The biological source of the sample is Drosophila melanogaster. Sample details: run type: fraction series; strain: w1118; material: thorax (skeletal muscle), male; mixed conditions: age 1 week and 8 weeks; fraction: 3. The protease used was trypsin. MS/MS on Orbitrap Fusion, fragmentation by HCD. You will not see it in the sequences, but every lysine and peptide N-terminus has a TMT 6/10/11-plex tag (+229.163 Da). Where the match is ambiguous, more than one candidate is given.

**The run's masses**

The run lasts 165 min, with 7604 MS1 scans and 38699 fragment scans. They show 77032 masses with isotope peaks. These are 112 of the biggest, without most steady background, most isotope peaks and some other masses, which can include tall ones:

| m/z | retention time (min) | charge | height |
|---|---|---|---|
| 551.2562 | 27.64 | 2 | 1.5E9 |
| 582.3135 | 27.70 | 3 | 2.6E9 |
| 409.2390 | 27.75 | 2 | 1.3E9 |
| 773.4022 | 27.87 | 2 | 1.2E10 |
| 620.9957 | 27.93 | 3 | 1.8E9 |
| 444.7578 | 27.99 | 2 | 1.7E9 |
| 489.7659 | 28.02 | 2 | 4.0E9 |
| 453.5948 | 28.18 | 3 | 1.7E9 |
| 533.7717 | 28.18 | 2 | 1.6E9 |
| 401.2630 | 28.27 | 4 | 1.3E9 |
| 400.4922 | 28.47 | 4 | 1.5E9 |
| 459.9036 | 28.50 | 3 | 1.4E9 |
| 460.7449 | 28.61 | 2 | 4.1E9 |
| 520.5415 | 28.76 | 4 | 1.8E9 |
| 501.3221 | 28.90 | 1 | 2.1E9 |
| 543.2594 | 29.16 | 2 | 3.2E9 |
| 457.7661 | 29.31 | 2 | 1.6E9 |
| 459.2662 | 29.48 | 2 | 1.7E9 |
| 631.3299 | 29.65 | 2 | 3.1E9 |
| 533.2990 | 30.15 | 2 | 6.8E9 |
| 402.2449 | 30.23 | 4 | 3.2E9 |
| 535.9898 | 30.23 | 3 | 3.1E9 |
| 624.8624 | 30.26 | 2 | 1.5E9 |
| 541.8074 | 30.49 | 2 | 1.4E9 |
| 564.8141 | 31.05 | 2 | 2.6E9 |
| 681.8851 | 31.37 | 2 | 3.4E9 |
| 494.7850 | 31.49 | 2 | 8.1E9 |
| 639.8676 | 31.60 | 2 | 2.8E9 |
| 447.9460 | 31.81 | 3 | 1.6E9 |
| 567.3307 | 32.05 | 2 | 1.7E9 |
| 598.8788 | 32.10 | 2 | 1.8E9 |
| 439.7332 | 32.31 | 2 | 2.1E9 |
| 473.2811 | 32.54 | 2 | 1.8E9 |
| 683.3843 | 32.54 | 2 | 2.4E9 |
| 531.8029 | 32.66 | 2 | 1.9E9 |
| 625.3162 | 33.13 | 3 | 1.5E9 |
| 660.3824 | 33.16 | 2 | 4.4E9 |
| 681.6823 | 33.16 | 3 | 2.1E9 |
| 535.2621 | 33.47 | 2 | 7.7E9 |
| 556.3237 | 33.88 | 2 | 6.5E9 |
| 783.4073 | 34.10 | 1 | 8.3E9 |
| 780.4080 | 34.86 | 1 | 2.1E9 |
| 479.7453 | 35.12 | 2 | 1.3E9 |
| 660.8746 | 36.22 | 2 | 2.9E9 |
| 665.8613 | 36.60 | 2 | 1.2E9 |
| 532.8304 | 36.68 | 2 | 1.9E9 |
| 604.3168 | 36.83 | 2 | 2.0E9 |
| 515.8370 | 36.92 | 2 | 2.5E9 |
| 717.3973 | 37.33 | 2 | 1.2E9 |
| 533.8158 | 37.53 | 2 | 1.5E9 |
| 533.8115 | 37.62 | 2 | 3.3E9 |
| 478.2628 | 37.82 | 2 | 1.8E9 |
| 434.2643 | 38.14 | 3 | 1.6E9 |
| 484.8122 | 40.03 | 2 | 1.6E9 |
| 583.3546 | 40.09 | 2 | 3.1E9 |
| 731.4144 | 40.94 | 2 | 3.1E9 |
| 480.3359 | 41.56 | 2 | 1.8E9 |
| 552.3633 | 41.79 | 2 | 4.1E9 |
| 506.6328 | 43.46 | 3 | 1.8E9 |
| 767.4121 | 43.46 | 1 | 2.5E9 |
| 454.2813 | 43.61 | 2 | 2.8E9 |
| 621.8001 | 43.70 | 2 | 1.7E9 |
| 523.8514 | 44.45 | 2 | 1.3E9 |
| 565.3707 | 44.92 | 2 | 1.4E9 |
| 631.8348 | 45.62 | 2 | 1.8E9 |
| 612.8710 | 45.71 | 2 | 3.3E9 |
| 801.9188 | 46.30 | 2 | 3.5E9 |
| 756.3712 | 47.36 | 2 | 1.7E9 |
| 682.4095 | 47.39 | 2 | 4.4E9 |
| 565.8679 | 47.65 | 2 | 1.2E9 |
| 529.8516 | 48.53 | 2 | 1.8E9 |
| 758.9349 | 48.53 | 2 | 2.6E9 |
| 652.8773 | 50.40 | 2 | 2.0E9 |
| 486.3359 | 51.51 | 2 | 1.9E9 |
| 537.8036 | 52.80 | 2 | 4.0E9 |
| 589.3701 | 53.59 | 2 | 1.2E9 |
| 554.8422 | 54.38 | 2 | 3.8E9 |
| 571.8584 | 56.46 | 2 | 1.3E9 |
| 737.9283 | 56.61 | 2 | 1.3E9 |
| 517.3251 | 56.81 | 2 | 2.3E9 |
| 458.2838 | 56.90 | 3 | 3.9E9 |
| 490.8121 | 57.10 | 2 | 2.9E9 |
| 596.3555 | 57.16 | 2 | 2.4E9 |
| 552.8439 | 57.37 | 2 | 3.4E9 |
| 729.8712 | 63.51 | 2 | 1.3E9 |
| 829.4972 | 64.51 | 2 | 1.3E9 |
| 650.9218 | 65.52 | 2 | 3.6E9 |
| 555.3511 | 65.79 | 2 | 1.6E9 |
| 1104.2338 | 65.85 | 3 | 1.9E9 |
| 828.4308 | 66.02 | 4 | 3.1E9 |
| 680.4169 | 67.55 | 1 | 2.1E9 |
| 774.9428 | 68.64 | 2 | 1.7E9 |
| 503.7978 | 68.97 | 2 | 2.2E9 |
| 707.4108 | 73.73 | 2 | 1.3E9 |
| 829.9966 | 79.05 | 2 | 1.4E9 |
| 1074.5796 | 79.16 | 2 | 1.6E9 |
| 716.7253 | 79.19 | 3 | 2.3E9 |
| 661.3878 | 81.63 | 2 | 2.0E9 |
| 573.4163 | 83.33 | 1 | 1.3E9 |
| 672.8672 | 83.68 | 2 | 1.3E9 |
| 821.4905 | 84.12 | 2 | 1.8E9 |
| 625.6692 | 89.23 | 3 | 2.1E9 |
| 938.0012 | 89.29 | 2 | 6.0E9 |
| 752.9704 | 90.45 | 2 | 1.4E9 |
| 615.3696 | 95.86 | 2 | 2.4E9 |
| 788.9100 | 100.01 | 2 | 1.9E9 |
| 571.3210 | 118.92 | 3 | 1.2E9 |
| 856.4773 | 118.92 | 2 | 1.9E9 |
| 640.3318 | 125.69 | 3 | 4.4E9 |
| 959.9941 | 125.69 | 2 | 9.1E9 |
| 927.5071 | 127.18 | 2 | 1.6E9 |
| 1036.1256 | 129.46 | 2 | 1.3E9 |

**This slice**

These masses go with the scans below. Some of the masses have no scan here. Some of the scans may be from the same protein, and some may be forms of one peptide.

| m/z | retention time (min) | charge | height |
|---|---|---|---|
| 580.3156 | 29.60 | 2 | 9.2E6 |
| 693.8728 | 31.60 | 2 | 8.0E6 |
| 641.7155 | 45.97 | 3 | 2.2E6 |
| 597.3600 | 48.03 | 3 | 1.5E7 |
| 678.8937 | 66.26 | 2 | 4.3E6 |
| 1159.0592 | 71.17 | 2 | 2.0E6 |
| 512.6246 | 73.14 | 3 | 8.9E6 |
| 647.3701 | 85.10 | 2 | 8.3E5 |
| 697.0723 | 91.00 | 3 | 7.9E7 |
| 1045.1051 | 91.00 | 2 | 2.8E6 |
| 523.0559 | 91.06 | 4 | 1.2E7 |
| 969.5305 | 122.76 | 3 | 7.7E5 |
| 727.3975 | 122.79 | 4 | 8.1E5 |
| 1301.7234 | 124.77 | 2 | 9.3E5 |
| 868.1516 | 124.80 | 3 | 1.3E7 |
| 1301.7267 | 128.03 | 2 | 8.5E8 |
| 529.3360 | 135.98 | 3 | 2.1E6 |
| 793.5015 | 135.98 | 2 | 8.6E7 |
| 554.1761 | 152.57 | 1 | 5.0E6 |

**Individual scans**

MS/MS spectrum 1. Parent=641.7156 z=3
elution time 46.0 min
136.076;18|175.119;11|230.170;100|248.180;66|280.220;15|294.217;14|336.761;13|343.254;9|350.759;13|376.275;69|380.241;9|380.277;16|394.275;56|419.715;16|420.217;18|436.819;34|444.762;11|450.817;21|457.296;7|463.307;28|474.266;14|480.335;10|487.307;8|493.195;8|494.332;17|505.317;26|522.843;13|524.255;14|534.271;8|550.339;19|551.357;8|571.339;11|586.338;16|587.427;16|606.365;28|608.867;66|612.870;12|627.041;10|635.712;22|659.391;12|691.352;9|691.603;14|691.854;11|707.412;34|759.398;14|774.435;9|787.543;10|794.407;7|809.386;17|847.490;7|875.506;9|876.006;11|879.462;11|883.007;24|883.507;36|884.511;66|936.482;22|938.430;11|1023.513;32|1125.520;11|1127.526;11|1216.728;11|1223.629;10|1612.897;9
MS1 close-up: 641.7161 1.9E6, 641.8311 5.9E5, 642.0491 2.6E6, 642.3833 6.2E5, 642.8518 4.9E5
Possible identities:
1) KLSLSGGDTTEK	99%
Assignments: 230.17 -> whole tag; 294.22 -> b1++; 350.76 -> b2++; 376.28 -> y1; 394.28 -> b3++; 450.82 -> b4++; 487.31 -> y2-H2O; 494.33 -> b5++; 505.32 -> y2; 522.84 -> b6++; 551.36 -> b7++; 587.43 -> b1; 606.37 -> y3; 608.87 -> b8++; 635.71 -> precursor-H2O+++; 659.39 -> b9++; 707.41 -> y4; 774.44 -> b11++; 787.54 -> b3; 879.46 -> y6; 936.48 -> y7; 1023.51 -> y8; 1216.73 -> b8; 1223.63 -> y10

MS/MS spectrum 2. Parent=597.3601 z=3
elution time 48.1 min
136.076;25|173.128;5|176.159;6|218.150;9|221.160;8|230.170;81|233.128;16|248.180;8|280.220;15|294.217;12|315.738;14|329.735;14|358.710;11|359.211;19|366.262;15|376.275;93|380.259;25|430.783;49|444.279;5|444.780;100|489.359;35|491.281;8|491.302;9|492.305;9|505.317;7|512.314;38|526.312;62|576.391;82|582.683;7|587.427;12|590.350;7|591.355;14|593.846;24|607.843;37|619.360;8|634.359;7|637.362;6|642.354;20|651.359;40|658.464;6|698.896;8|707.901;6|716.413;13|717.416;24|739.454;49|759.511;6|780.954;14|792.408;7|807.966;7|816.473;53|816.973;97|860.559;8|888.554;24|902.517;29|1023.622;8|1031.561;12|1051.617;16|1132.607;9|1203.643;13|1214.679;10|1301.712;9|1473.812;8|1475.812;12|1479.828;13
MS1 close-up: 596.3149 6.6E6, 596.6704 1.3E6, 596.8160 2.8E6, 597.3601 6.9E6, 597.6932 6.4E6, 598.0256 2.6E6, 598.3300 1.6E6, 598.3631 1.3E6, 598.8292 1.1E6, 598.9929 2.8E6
Possible identities:
1) KATEYYSIK	99%
Assignments: 136.08 -> imm(Y); 230.17 -> whole tag; 294.22 -> b1++; 329.74 -> b2++; 376.28 -> y1; 380.26 -> b3++; 444.78 -> b4++; 489.36 -> y2; 526.31 -> b5++; 576.39 -> y3; 587.43 -> b1; 591.36 -> precursor-H2O+++; 607.84 -> b6++; 642.35 -> b7-H2O++; 651.36 -> b7++; 658.46 -> b2; 698.90 -> b8-H2O++; 707.90 -> b8++; 739.45 -> y4; 759.51 -> b3; 860.56 -> a4; 888.55 -> b4; 902.52 -> y5; 1023.62 -> a5; 1031.56 -> y6; 1051.62 -> b5; 1132.61 -> y7; 1203.64 -> y8; 1214.68 -> b6; 1301.71 -> b7

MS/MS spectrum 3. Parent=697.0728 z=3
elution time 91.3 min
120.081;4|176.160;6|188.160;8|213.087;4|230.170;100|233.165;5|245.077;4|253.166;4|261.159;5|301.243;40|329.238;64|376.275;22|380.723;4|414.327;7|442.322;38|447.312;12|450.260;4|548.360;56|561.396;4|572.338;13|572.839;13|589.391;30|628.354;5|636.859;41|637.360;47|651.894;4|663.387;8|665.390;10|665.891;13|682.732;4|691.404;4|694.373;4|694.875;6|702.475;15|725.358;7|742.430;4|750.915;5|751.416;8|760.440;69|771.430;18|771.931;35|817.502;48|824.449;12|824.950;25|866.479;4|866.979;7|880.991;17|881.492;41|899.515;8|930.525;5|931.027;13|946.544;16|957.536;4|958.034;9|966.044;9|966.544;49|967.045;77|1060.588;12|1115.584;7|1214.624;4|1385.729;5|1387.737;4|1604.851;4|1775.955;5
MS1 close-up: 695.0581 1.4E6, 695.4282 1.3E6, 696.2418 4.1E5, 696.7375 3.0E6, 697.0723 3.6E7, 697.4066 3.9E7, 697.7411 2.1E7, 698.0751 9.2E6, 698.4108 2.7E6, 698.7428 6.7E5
Possible identities:
1) VIFLDENLRPDTAK	99%
Assignments: 120.08 -> imm(F); 213.09 -> int(PD); 230.17 -> whole tag; 233.17 -> int(IF-CO); 245.08 -> int(DE); 261.16 -> int(IF); 301.24 -> a1; 329.24 -> b1; 376.28 -> y1; 380.72 -> y5++; 414.33 -> a2; 442.32 -> b2; 447.31 -> y2; 450.26 -> y6-NH3++; 548.36 -> y3; 561.40 -> a3; 572.34 -> y8++; 572.84 -> y8++ M+1; 589.39 -> b3; 636.86 -> y9++; 637.36 -> y9++ M+1; 663.39 -> y4; 665.39 -> b9++; 665.89 -> b9++ M+1; 691.40 -> precursor-NH3+++; 694.37 -> y10++; 694.88 -> y10++ M+1; 702.48 -> b4; 742.43 -> y5-H2O; 750.92 -> y11++; 751.42 -> y11++ M+1; 760.44 -> y5; 771.43 -> b11++; 817.50 -> b5; 824.45 -> y12++; 880.99 -> y13++; 899.52 -> y6-NH3; 946.54 -> b6; 1060.59 -> b7; 1387.74 -> y10

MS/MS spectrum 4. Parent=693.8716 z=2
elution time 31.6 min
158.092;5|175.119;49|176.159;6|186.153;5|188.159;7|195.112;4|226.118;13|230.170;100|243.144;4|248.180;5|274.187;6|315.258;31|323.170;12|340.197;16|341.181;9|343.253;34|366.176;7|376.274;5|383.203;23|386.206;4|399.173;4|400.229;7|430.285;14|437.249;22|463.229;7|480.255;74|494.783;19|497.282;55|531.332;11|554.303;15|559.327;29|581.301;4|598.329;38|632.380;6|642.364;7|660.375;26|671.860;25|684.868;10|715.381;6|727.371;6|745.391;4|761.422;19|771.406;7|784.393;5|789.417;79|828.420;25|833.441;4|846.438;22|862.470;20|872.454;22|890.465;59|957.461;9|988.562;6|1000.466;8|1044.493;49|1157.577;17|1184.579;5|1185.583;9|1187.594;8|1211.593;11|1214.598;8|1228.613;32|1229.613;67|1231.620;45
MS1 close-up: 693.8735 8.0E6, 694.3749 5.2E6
Possible identities:
1) LSETETPPQR	99%
Assignments: 158.09 -> y1-NH3; 175.12 -> y1; 195.11 -> int(PP); 226.12 -> int(PQ); 230.17 -> whole tag; 315.26 -> a1; 323.17 -> int(PPQ); 343.25 -> b1; 383.20 -> y3-NH3; 400.23 -> y3; 430.29 -> b2; 480.26 -> y4-NH3; 497.28 -> y4; 531.33 -> a3; 559.33 -> b3; 581.30 -> y5-NH3; 598.33 -> y5; 632.38 -> a4; 642.36 -> b4-H2O; 660.38 -> b4; 684.87 -> precursor-H2O++; 727.37 -> y6; 761.42 -> a5; 771.41 -> b5-H2O; 789.42 -> b5; 828.42 -> y7; 862.47 -> a6; 872.45 -> b6-H2O; 890.47 -> b6; 957.46 -> y8; 1044.49 -> y9

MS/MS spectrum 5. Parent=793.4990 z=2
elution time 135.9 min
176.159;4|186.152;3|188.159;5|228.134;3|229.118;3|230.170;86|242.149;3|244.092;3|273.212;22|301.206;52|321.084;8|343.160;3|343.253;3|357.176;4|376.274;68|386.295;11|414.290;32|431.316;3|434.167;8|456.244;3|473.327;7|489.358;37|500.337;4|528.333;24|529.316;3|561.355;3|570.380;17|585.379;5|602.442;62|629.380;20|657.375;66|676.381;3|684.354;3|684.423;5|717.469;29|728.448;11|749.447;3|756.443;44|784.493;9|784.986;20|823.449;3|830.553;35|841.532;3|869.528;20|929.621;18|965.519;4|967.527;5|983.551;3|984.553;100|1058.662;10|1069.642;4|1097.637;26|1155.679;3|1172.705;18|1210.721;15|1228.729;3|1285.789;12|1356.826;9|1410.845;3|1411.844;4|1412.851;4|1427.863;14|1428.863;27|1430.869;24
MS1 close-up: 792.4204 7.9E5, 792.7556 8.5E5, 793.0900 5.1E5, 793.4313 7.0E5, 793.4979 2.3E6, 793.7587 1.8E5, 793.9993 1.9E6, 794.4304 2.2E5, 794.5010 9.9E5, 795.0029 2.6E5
Possible identities:
1) ALNEVLDILK	99%
Assignments: 228.13 -> int(LN); 229.12 -> int(EV); 230.17 -> whole tag; 244.09 -> int(NE); 273.21 -> a1; 301.21 -> b1; 343.16 -> int(NEV); 357.18 -> int(LNE); 376.27 -> y1; 386.30 -> a2; 414.29 -> b2; 456.24 -> int(LNEV); 489.36 -> y2; 500.34 -> a3; 528.33 -> b3; 602.44 -> y3; 629.38 -> a4; 657.38 -> b4; 717.47 -> y4; 728.45 -> a5; 756.44 -> b5; 784.49 -> precursor-H2O++; 784.99 -> precursor-NH3++; 830.55 -> y5; 841.53 -> a6; 869.53 -> b6; 929.62 -> y6; 967.53 -> b7-NH3; 984.55 -> b7; 1058.66 -> y7; 1069.64 -> a8; 1097.64 -> b8; 1155.68 -> y8-NH3; 1172.71 -> y8; 1210.72 -> b9; 1285.79 -> y9
Probable co-eluting peptide: LIEYTDTM(ox)LQVFDANK [z=3] - 561.36 -> y3; 585.38 -> b3; 676.38 -> y4; 823.45 -> y5

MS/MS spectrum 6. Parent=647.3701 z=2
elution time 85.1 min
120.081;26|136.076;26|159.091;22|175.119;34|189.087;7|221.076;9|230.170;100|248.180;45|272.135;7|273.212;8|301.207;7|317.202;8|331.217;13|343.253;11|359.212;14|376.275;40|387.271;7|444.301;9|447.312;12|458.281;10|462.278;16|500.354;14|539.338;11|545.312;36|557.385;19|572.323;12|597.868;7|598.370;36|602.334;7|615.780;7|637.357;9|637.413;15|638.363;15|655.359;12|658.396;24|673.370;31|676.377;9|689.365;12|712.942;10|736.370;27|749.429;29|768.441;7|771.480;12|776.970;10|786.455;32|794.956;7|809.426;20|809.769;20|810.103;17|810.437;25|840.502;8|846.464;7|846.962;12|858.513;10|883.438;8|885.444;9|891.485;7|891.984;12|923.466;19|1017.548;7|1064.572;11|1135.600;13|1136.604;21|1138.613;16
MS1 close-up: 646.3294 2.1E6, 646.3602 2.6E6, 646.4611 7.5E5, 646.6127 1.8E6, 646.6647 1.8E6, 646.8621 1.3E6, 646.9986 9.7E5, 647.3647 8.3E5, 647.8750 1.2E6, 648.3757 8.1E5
Possible identities:
1) SLDIISFNR	85%
Assignments: 120.08 -> imm(F); 175.12 -> y1; 230.17 -> whole tag; 272.14 -> y2-NH3; 317.20 -> b1; 545.31 -> b3; 638.36 -> precursor-H2O++; 658.40 -> b4; 749.43 -> y6; 771.48 -> b5; 840.50 -> b6-H2O; 858.51 -> b6

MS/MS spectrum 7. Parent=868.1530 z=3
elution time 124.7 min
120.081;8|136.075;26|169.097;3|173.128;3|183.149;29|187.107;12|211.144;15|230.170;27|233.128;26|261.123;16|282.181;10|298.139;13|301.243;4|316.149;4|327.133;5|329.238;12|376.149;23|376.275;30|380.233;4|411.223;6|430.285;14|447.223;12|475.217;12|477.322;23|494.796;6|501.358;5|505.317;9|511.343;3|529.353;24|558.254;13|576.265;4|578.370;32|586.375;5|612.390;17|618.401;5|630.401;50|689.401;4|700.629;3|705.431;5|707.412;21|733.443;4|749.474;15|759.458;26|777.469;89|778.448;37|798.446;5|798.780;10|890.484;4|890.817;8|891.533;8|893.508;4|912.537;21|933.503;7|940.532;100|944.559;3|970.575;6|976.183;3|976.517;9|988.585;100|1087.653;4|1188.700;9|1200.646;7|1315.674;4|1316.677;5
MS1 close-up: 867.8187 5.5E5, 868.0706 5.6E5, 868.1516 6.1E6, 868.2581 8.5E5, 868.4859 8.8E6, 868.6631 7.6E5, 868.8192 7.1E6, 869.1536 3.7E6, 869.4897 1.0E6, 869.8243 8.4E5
Possible identities:
1) VTVTFYPYDVTVPIAETTK	99%
Assignments: 120.08 -> imm(F); 136.08 -> imm(Y); 183.15 -> int(PI-CO); 211.14 -> int(PI); 230.17 -> whole tag; 233.13 -> int(YP-CO); 261.12 -> int(YP); 282.18 -> int(PIA); 298.14 -> int(DVT-H2O); 301.24 -> a1; 316.15 -> int(DVT); 329.24 -> b1; 376.15 -> int(PYD); 376.28 -> y1; 411.22 -> int(PIAE); 430.29 -> b2; 475.22 -> int(PYDV); 477.32 -> y2; 494.80 -> y7++; 501.36 -> a3; 511.34 -> b3-H2O; 529.35 -> b3; 576.27 -> int(PYDVT); 578.37 -> y3; 612.39 -> b4-H2O; 630.40 -> b4; 689.40 -> y4-H2O; 707.41 -> y4; 749.47 -> a5; 759.46 -> b5-H2O; 777.47 -> b5; 778.45 -> y5; 891.53 -> y6; 912.54 -> a6; 940.53 -> b6; 970.58 -> y7-H2O; 988.59 -> y7; 1087.65 -> y8; 1188.70 -> y9; 1200.65 -> b8; 1315.67 -> b9; 1316.68 -> b9 M+1

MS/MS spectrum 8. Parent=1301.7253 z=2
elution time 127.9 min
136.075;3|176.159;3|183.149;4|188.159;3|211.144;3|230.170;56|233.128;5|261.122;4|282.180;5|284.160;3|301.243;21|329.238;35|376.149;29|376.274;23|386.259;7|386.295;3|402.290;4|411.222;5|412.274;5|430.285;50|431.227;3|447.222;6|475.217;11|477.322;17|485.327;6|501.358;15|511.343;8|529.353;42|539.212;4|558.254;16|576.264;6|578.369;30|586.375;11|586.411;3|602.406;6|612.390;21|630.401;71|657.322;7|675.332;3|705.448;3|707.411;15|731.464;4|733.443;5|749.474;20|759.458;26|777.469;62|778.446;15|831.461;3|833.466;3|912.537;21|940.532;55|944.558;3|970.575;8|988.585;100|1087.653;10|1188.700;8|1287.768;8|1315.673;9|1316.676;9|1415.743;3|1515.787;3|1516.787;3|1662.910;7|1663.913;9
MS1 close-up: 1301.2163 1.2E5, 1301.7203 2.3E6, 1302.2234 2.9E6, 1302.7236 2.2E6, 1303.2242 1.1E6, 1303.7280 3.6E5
Same neutral mass as scan 7, at another charge, but 3 min later. The peaks in common include scan 7's y1, y2, y3, y4, y5, y7, y8 and y9.
Possible identities:
1) VTVTFYPYDVTVPIAETTK	99%
Assignments: 136.08 -> imm(Y); 183.15 -> int(PI-CO); 211.14 -> int(PI); 230.17 -> whole tag; 233.13 -> int(YP-CO); 261.12 -> int(YP); 282.18 -> int(PIA); 301.24 -> a1; 329.24 -> b1; 376.15 -> int(PYD); 376.27 -> y1; 402.29 -> a2; 411.22 -> int(PIAE); 412.27 -> b2-H2O; 430.29 -> b2; 475.22 -> int(PYDV); 477.32 -> y2; 501.36 -> a3; 511.34 -> b3-H2O; 529.35 -> b3; 539.21 -> int(YPYD); 576.26 -> int(PYDVT); 578.37 -> y3; 602.41 -> a4; 612.39 -> b4-H2O; 630.40 -> b4; 675.33 -> int(PYDVTV); 707.41 -> y4; 749.47 -> a5; 759.46 -> b5-H2O; 777.47 -> b5; 778.45 -> y5; 912.54 -> a6; 940.53 -> b6; 970.58 -> y7-H2O; 988.59 -> y7; 1087.65 -> y8; 1188.70 -> y9; 1287.77 -> y10; 1315.67 -> b9; 1316.68 -> b9 M+1; 1515.79 -> b11; 1516.79 -> b11 M+1; 1662.91 -> y13; 1663.91 -> y13 M+1

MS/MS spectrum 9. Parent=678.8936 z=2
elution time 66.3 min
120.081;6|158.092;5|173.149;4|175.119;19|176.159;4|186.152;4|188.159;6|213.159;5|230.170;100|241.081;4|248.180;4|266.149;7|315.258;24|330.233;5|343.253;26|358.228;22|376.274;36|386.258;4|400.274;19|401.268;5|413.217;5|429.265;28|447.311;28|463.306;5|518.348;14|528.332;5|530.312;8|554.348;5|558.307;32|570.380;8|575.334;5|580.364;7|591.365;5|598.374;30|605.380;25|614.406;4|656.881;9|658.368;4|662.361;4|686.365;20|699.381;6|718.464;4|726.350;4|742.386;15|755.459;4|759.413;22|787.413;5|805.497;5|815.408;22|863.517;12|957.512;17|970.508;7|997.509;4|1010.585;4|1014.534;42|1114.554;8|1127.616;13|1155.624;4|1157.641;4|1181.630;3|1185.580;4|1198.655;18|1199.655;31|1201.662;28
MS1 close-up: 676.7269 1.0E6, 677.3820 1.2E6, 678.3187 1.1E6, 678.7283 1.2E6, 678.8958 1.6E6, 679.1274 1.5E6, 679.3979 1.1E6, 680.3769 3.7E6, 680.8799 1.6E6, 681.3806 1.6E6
Possible identities:
1) LGPTPPAFTAR	95%
Assignments: 120.08 -> imm(F); 158.09 -> y1-NH3; 175.12 -> y1; 230.17 -> whole tag; 266.15 -> int(PPA); 315.26 -> a1; 343.25 -> b1; 400.27 -> b2; 413.22 -> int(PPAF); 570.38 -> a4; 580.36 -> b4-H2O; 598.37 -> b4; 662.36 -> y6; 742.39 -> y7-NH3; 759.41 -> y7; 863.52 -> b7; 957.51 -> y9; 997.51 -> y10-NH3; 1010.59 -> b8; 1014.53 -> y10

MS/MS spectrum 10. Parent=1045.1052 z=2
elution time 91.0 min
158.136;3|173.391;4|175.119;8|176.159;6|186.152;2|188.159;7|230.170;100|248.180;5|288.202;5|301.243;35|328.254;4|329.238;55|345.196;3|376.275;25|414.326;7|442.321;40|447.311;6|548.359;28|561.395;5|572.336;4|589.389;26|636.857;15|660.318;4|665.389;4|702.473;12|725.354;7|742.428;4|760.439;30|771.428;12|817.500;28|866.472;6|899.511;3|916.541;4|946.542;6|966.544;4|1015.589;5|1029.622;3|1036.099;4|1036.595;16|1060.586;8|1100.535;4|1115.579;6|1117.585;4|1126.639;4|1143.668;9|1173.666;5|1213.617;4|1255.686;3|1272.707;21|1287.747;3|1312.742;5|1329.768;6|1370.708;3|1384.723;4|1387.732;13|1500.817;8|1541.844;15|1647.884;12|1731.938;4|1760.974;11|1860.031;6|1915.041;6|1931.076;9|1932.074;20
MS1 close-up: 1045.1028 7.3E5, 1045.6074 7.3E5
Same neutral mass as scan 3, in a different charge state and at about the same time. Recurring here: scan 3's b11++, y1, y2, y3, y5, y8++, y9++ and y10.
Possible identities:
1) VIFLDENLRPDTAK	99%
Assignments: 230.17 -> whole tag; 301.24 -> a1; 329.24 -> b1; 376.28 -> y1; 414.33 -> a2; 442.32 -> b2; 447.31 -> y2; 548.36 -> y3; 561.40 -> a3; 572.34 -> y8++; 589.39 -> b3; 636.86 -> y9++; 665.39 -> b9++; 702.47 -> b4; 742.43 -> y5-H2O; 760.44 -> y5; 771.43 -> b11++; 817.50 -> b5; 899.51 -> y6-NH3; 916.54 -> y6; 946.54 -> b6; 1029.62 -> y7; 1036.10 -> precursor-H2O++; 1036.60 -> precursor-NH3++; 1060.59 -> b7; 1126.64 -> y8-NH3; 1143.67 -> y8; 1173.67 -> b8; 1255.69 -> y9-NH3; 1272.71 -> y9; 1312.74 -> b9-NH3; 1329.77 -> b9; 1370.71 -> y10-NH3; 1387.73 -> y10; 1500.82 -> y11; 1541.84 -> b11; 1647.88 -> y12; 1760.97 -> y13

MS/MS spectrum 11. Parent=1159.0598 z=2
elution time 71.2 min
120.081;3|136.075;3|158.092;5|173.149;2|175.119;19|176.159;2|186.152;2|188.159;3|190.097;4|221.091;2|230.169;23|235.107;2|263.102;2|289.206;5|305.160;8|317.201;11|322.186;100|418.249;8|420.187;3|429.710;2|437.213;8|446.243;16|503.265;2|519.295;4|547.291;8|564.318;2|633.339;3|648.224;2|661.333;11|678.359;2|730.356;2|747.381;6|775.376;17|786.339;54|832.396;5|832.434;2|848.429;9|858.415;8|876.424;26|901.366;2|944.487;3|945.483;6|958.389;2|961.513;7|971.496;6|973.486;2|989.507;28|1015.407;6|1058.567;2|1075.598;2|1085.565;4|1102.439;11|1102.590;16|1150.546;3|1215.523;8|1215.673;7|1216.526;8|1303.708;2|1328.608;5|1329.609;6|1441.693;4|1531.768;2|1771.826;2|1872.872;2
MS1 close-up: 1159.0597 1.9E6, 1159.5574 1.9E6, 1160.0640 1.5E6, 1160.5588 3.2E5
Possible identities:
1) SETNNTLIISGGDGYEDFR	99%
Assignments: 120.08 -> imm(F); 136.08 -> imm(Y); 158.09 -> y1-NH3; 175.12 -> y1; 221.09 -> int(GY); 230.17 -> whole tag; 235.11 -> int(DF-CO); 263.10 -> int(DF); 289.21 -> a1; 305.16 -> y2-NH3; 317.20 -> b1; 322.19 -> y2; 418.25 -> a2; 420.19 -> y3-NH3; 437.21 -> y3; 446.24 -> b2; 519.30 -> a3; 547.29 -> b3; 633.34 -> a4; 661.33 -> b4; 747.38 -> a5; 775.38 -> b5; 786.34 -> y6; 848.43 -> a6; 858.42 -> b6-H2O; 876.42 -> b6; 901.37 -> y7; 958.39 -> y8; 961.51 -> a7; 971.50 -> b7-H2O; 989.51 -> b7; 1015.41 -> y9; 1085.57 -> b8-NH3; 1102.44 -> y10; 1102.59 -> b8; 1150.55 -> precursor-NH3++; 1215.52 -> y11; 1215.67 -> b9; 1216.53 -> y11 M+1; 1328.61 -> y12; 1329.61 -> y12 M+1; 1441.69 -> y13; 1531.77 -> b13

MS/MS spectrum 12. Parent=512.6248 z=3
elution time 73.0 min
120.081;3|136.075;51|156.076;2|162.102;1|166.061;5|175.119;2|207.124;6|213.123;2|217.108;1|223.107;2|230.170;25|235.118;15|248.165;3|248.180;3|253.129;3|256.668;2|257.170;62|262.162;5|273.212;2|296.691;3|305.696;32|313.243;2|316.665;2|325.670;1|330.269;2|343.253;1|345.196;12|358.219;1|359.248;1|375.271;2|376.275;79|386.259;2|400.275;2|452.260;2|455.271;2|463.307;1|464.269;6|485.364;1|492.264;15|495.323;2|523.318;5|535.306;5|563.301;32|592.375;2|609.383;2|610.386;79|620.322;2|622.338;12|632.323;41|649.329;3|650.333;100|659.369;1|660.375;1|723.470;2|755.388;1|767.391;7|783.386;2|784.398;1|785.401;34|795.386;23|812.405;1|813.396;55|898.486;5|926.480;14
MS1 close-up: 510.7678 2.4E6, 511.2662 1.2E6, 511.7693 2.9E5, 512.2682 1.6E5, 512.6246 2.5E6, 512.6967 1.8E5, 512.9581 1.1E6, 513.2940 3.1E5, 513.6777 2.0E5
Possible identities:
1) DFASYLPHK	99%
Assignments: 120.08 -> imm(F); 136.08 -> imm(Y); 207.12 -> int(PH-CO); 230.17 -> whole tag; 235.12 -> int(PH); 257.17 -> y2++; 305.70 -> y3++; 345.20 -> b1; 359.25 -> y1-NH3; 376.28 -> y1; 464.27 -> a2; 492.26 -> b2; 495.32 -> y2-H2O; 535.31 -> a3; 563.30 -> b3; 592.38 -> y3-H2O; 610.39 -> y3; 622.34 -> a4; 632.32 -> b4-H2O; 650.33 -> b4; 723.47 -> y4; 785.40 -> a5; 795.39 -> b5-H2O; 813.40 -> b5; 898.49 -> a6; 926.48 -> b6

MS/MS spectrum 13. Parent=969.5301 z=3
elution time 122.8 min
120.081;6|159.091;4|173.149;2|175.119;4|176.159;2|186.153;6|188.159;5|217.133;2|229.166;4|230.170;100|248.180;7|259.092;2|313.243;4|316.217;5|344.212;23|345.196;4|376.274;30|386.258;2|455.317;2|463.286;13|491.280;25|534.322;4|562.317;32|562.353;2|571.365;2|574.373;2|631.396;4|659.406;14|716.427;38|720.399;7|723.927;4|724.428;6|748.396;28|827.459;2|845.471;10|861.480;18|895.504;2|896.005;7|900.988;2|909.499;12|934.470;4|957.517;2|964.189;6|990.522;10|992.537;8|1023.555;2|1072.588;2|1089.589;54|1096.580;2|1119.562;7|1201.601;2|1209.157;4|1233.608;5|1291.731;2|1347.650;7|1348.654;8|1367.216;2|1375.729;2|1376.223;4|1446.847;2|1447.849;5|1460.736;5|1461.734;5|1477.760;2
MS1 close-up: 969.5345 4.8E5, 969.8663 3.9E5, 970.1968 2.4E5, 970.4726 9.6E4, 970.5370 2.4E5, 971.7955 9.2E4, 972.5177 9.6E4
Possible identities:
1) NFAWIEENNIKPFEGPWK	99%
Assignments: 120.08 -> imm(F); 159.09 -> imm(W); 230.17 -> whole tag; 259.09 -> int(EE); 316.22 -> a1; 344.21 -> b1; 376.27 -> y1; 455.32 -> int(KP); 463.29 -> a2; 491.28 -> b2; 534.32 -> a3; 562.32 -> b3; 562.35 -> y2; 659.41 -> y3; 716.43 -> y4; 720.40 -> a4; 723.93 -> y8++; 724.43 -> y8++ M+1; 748.40 -> b4; 827.46 -> y5-H2O; 845.47 -> y5; 861.48 -> b5; 900.99 -> b11-NH3++; 909.50 -> b11++; 990.52 -> b6; 992.54 -> y6; 1023.56 -> y13++; 1089.59 -> y7; 1119.56 -> b7; 1233.61 -> b8; 1347.65 -> b9; 1348.65 -> b9 M+1; 1446.85 -> y8; 1460.74 -> b10; 1461.73 -> b10 M+1

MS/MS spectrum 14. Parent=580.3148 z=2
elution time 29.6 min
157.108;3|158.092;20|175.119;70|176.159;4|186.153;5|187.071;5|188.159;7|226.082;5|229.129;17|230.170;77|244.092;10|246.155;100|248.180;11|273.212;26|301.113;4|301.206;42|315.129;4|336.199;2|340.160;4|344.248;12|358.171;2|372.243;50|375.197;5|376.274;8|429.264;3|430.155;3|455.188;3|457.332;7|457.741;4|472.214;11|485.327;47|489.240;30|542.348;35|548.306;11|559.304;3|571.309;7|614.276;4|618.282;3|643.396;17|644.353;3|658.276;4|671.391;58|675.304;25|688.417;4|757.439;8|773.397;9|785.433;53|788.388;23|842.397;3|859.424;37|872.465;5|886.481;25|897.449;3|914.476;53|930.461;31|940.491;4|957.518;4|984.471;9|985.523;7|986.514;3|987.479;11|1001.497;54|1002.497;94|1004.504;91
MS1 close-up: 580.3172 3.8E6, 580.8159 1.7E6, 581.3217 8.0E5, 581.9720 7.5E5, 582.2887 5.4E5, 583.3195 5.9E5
Possible identities:
1) AALGENEAR	99%
Assignments: 157.11 -> y1-H2O; 158.09 -> y1-NH3; 175.12 -> y1; 187.07 -> int(GE); 226.08 -> int(EN-H2O); 229.13 -> y2-NH3; 230.17 -> whole tag; 244.09 -> int(EN); 246.16 -> y2; 273.21 -> a1; 301.11 -> int(GEN); 301.21 -> b1; 315.13 -> int(NEA); 344.25 -> a2; 358.17 -> y3-NH3; 372.24 -> b2; 375.20 -> y3; 430.16 -> int(GENE); 457.33 -> a3; 472.21 -> y4-NH3; 485.33 -> b3; 489.24 -> y4; 542.35 -> b4; 571.31 -> precursor-H2O++; 618.28 -> y5; 643.40 -> a5; 658.28 -> y6-NH3; 671.39 -> b5; 675.30 -> y6; 757.44 -> a6; 785.43 -> b6; 788.39 -> y7; 842.40 -> y8-NH3; 859.42 -> y8; 886.48 -> a7; 897.45 -> b7-NH3; 914.48 -> b7

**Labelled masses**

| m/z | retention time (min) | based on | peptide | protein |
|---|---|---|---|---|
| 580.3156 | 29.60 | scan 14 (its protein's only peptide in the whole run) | AALGENEAR | Fcp1 (rests on one peptide) |
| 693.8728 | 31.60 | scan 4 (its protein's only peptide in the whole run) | LSETETPPQR | Rgk3 (rests on one peptide) |
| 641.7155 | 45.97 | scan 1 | KLSLSGGDTTEK | Ndf |
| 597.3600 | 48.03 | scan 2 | KATEYYSIK | Tep4 |
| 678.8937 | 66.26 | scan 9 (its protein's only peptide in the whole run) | LGPTPPAFTAR | Ca-beta (rests on one peptide) |
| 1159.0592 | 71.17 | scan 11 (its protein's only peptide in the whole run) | SETNNTLIISGGDGYEDFR | Uncharacterized protein, isoform C (A0A0B4K6L3) (rests on one peptide) |
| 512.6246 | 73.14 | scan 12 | DFASYLPHK | Tep4 |
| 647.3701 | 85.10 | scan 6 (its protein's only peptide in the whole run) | SLDIISFNR | Beta-glucuronidase (Q6NL66) (rests on one peptide) |
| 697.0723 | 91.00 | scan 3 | VIFLDENLRPDTAK | Tep4 |
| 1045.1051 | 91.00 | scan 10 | VIFLDENLRPDTAK | Tep4 |
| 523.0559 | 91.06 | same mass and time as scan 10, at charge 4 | VIFLDENLRPDTAK | Tep4 |
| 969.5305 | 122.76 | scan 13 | NFAWIEENNIKPFEGPWK | Ndf |
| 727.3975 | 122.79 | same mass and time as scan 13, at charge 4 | NFAWIEENNIKPFEGPWK | Ndf |
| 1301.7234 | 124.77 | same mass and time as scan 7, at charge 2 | VTVTFYPYDVTVPIAETTK | Adh |
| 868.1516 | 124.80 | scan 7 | VTVTFYPYDVTVPIAETTK | Adh |
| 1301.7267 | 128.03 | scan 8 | VTVTFYPYDVTVPIAETTK | Adh |
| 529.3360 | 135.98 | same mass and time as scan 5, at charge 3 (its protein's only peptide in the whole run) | ALNEVLDILK | stac (rests on one peptide) |
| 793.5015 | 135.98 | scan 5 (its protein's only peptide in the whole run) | ALNEVLDILK | stac (rests on one peptide) |
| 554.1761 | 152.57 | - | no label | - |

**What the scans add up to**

- Scans 1 and 13: 2 peptides of Cytokine-like nuclear factor N-PAC (Ndf, Q8T079). These scans cover residues 6-17 and 66-83 of its 602 residues.
- Scans 2, 3, 10 and 12: 3 peptides of TEP1-F (Tep4, M9PDR0). These scans cover residues 143-156, 331-339 and 1474-1482 of its 1498 residues.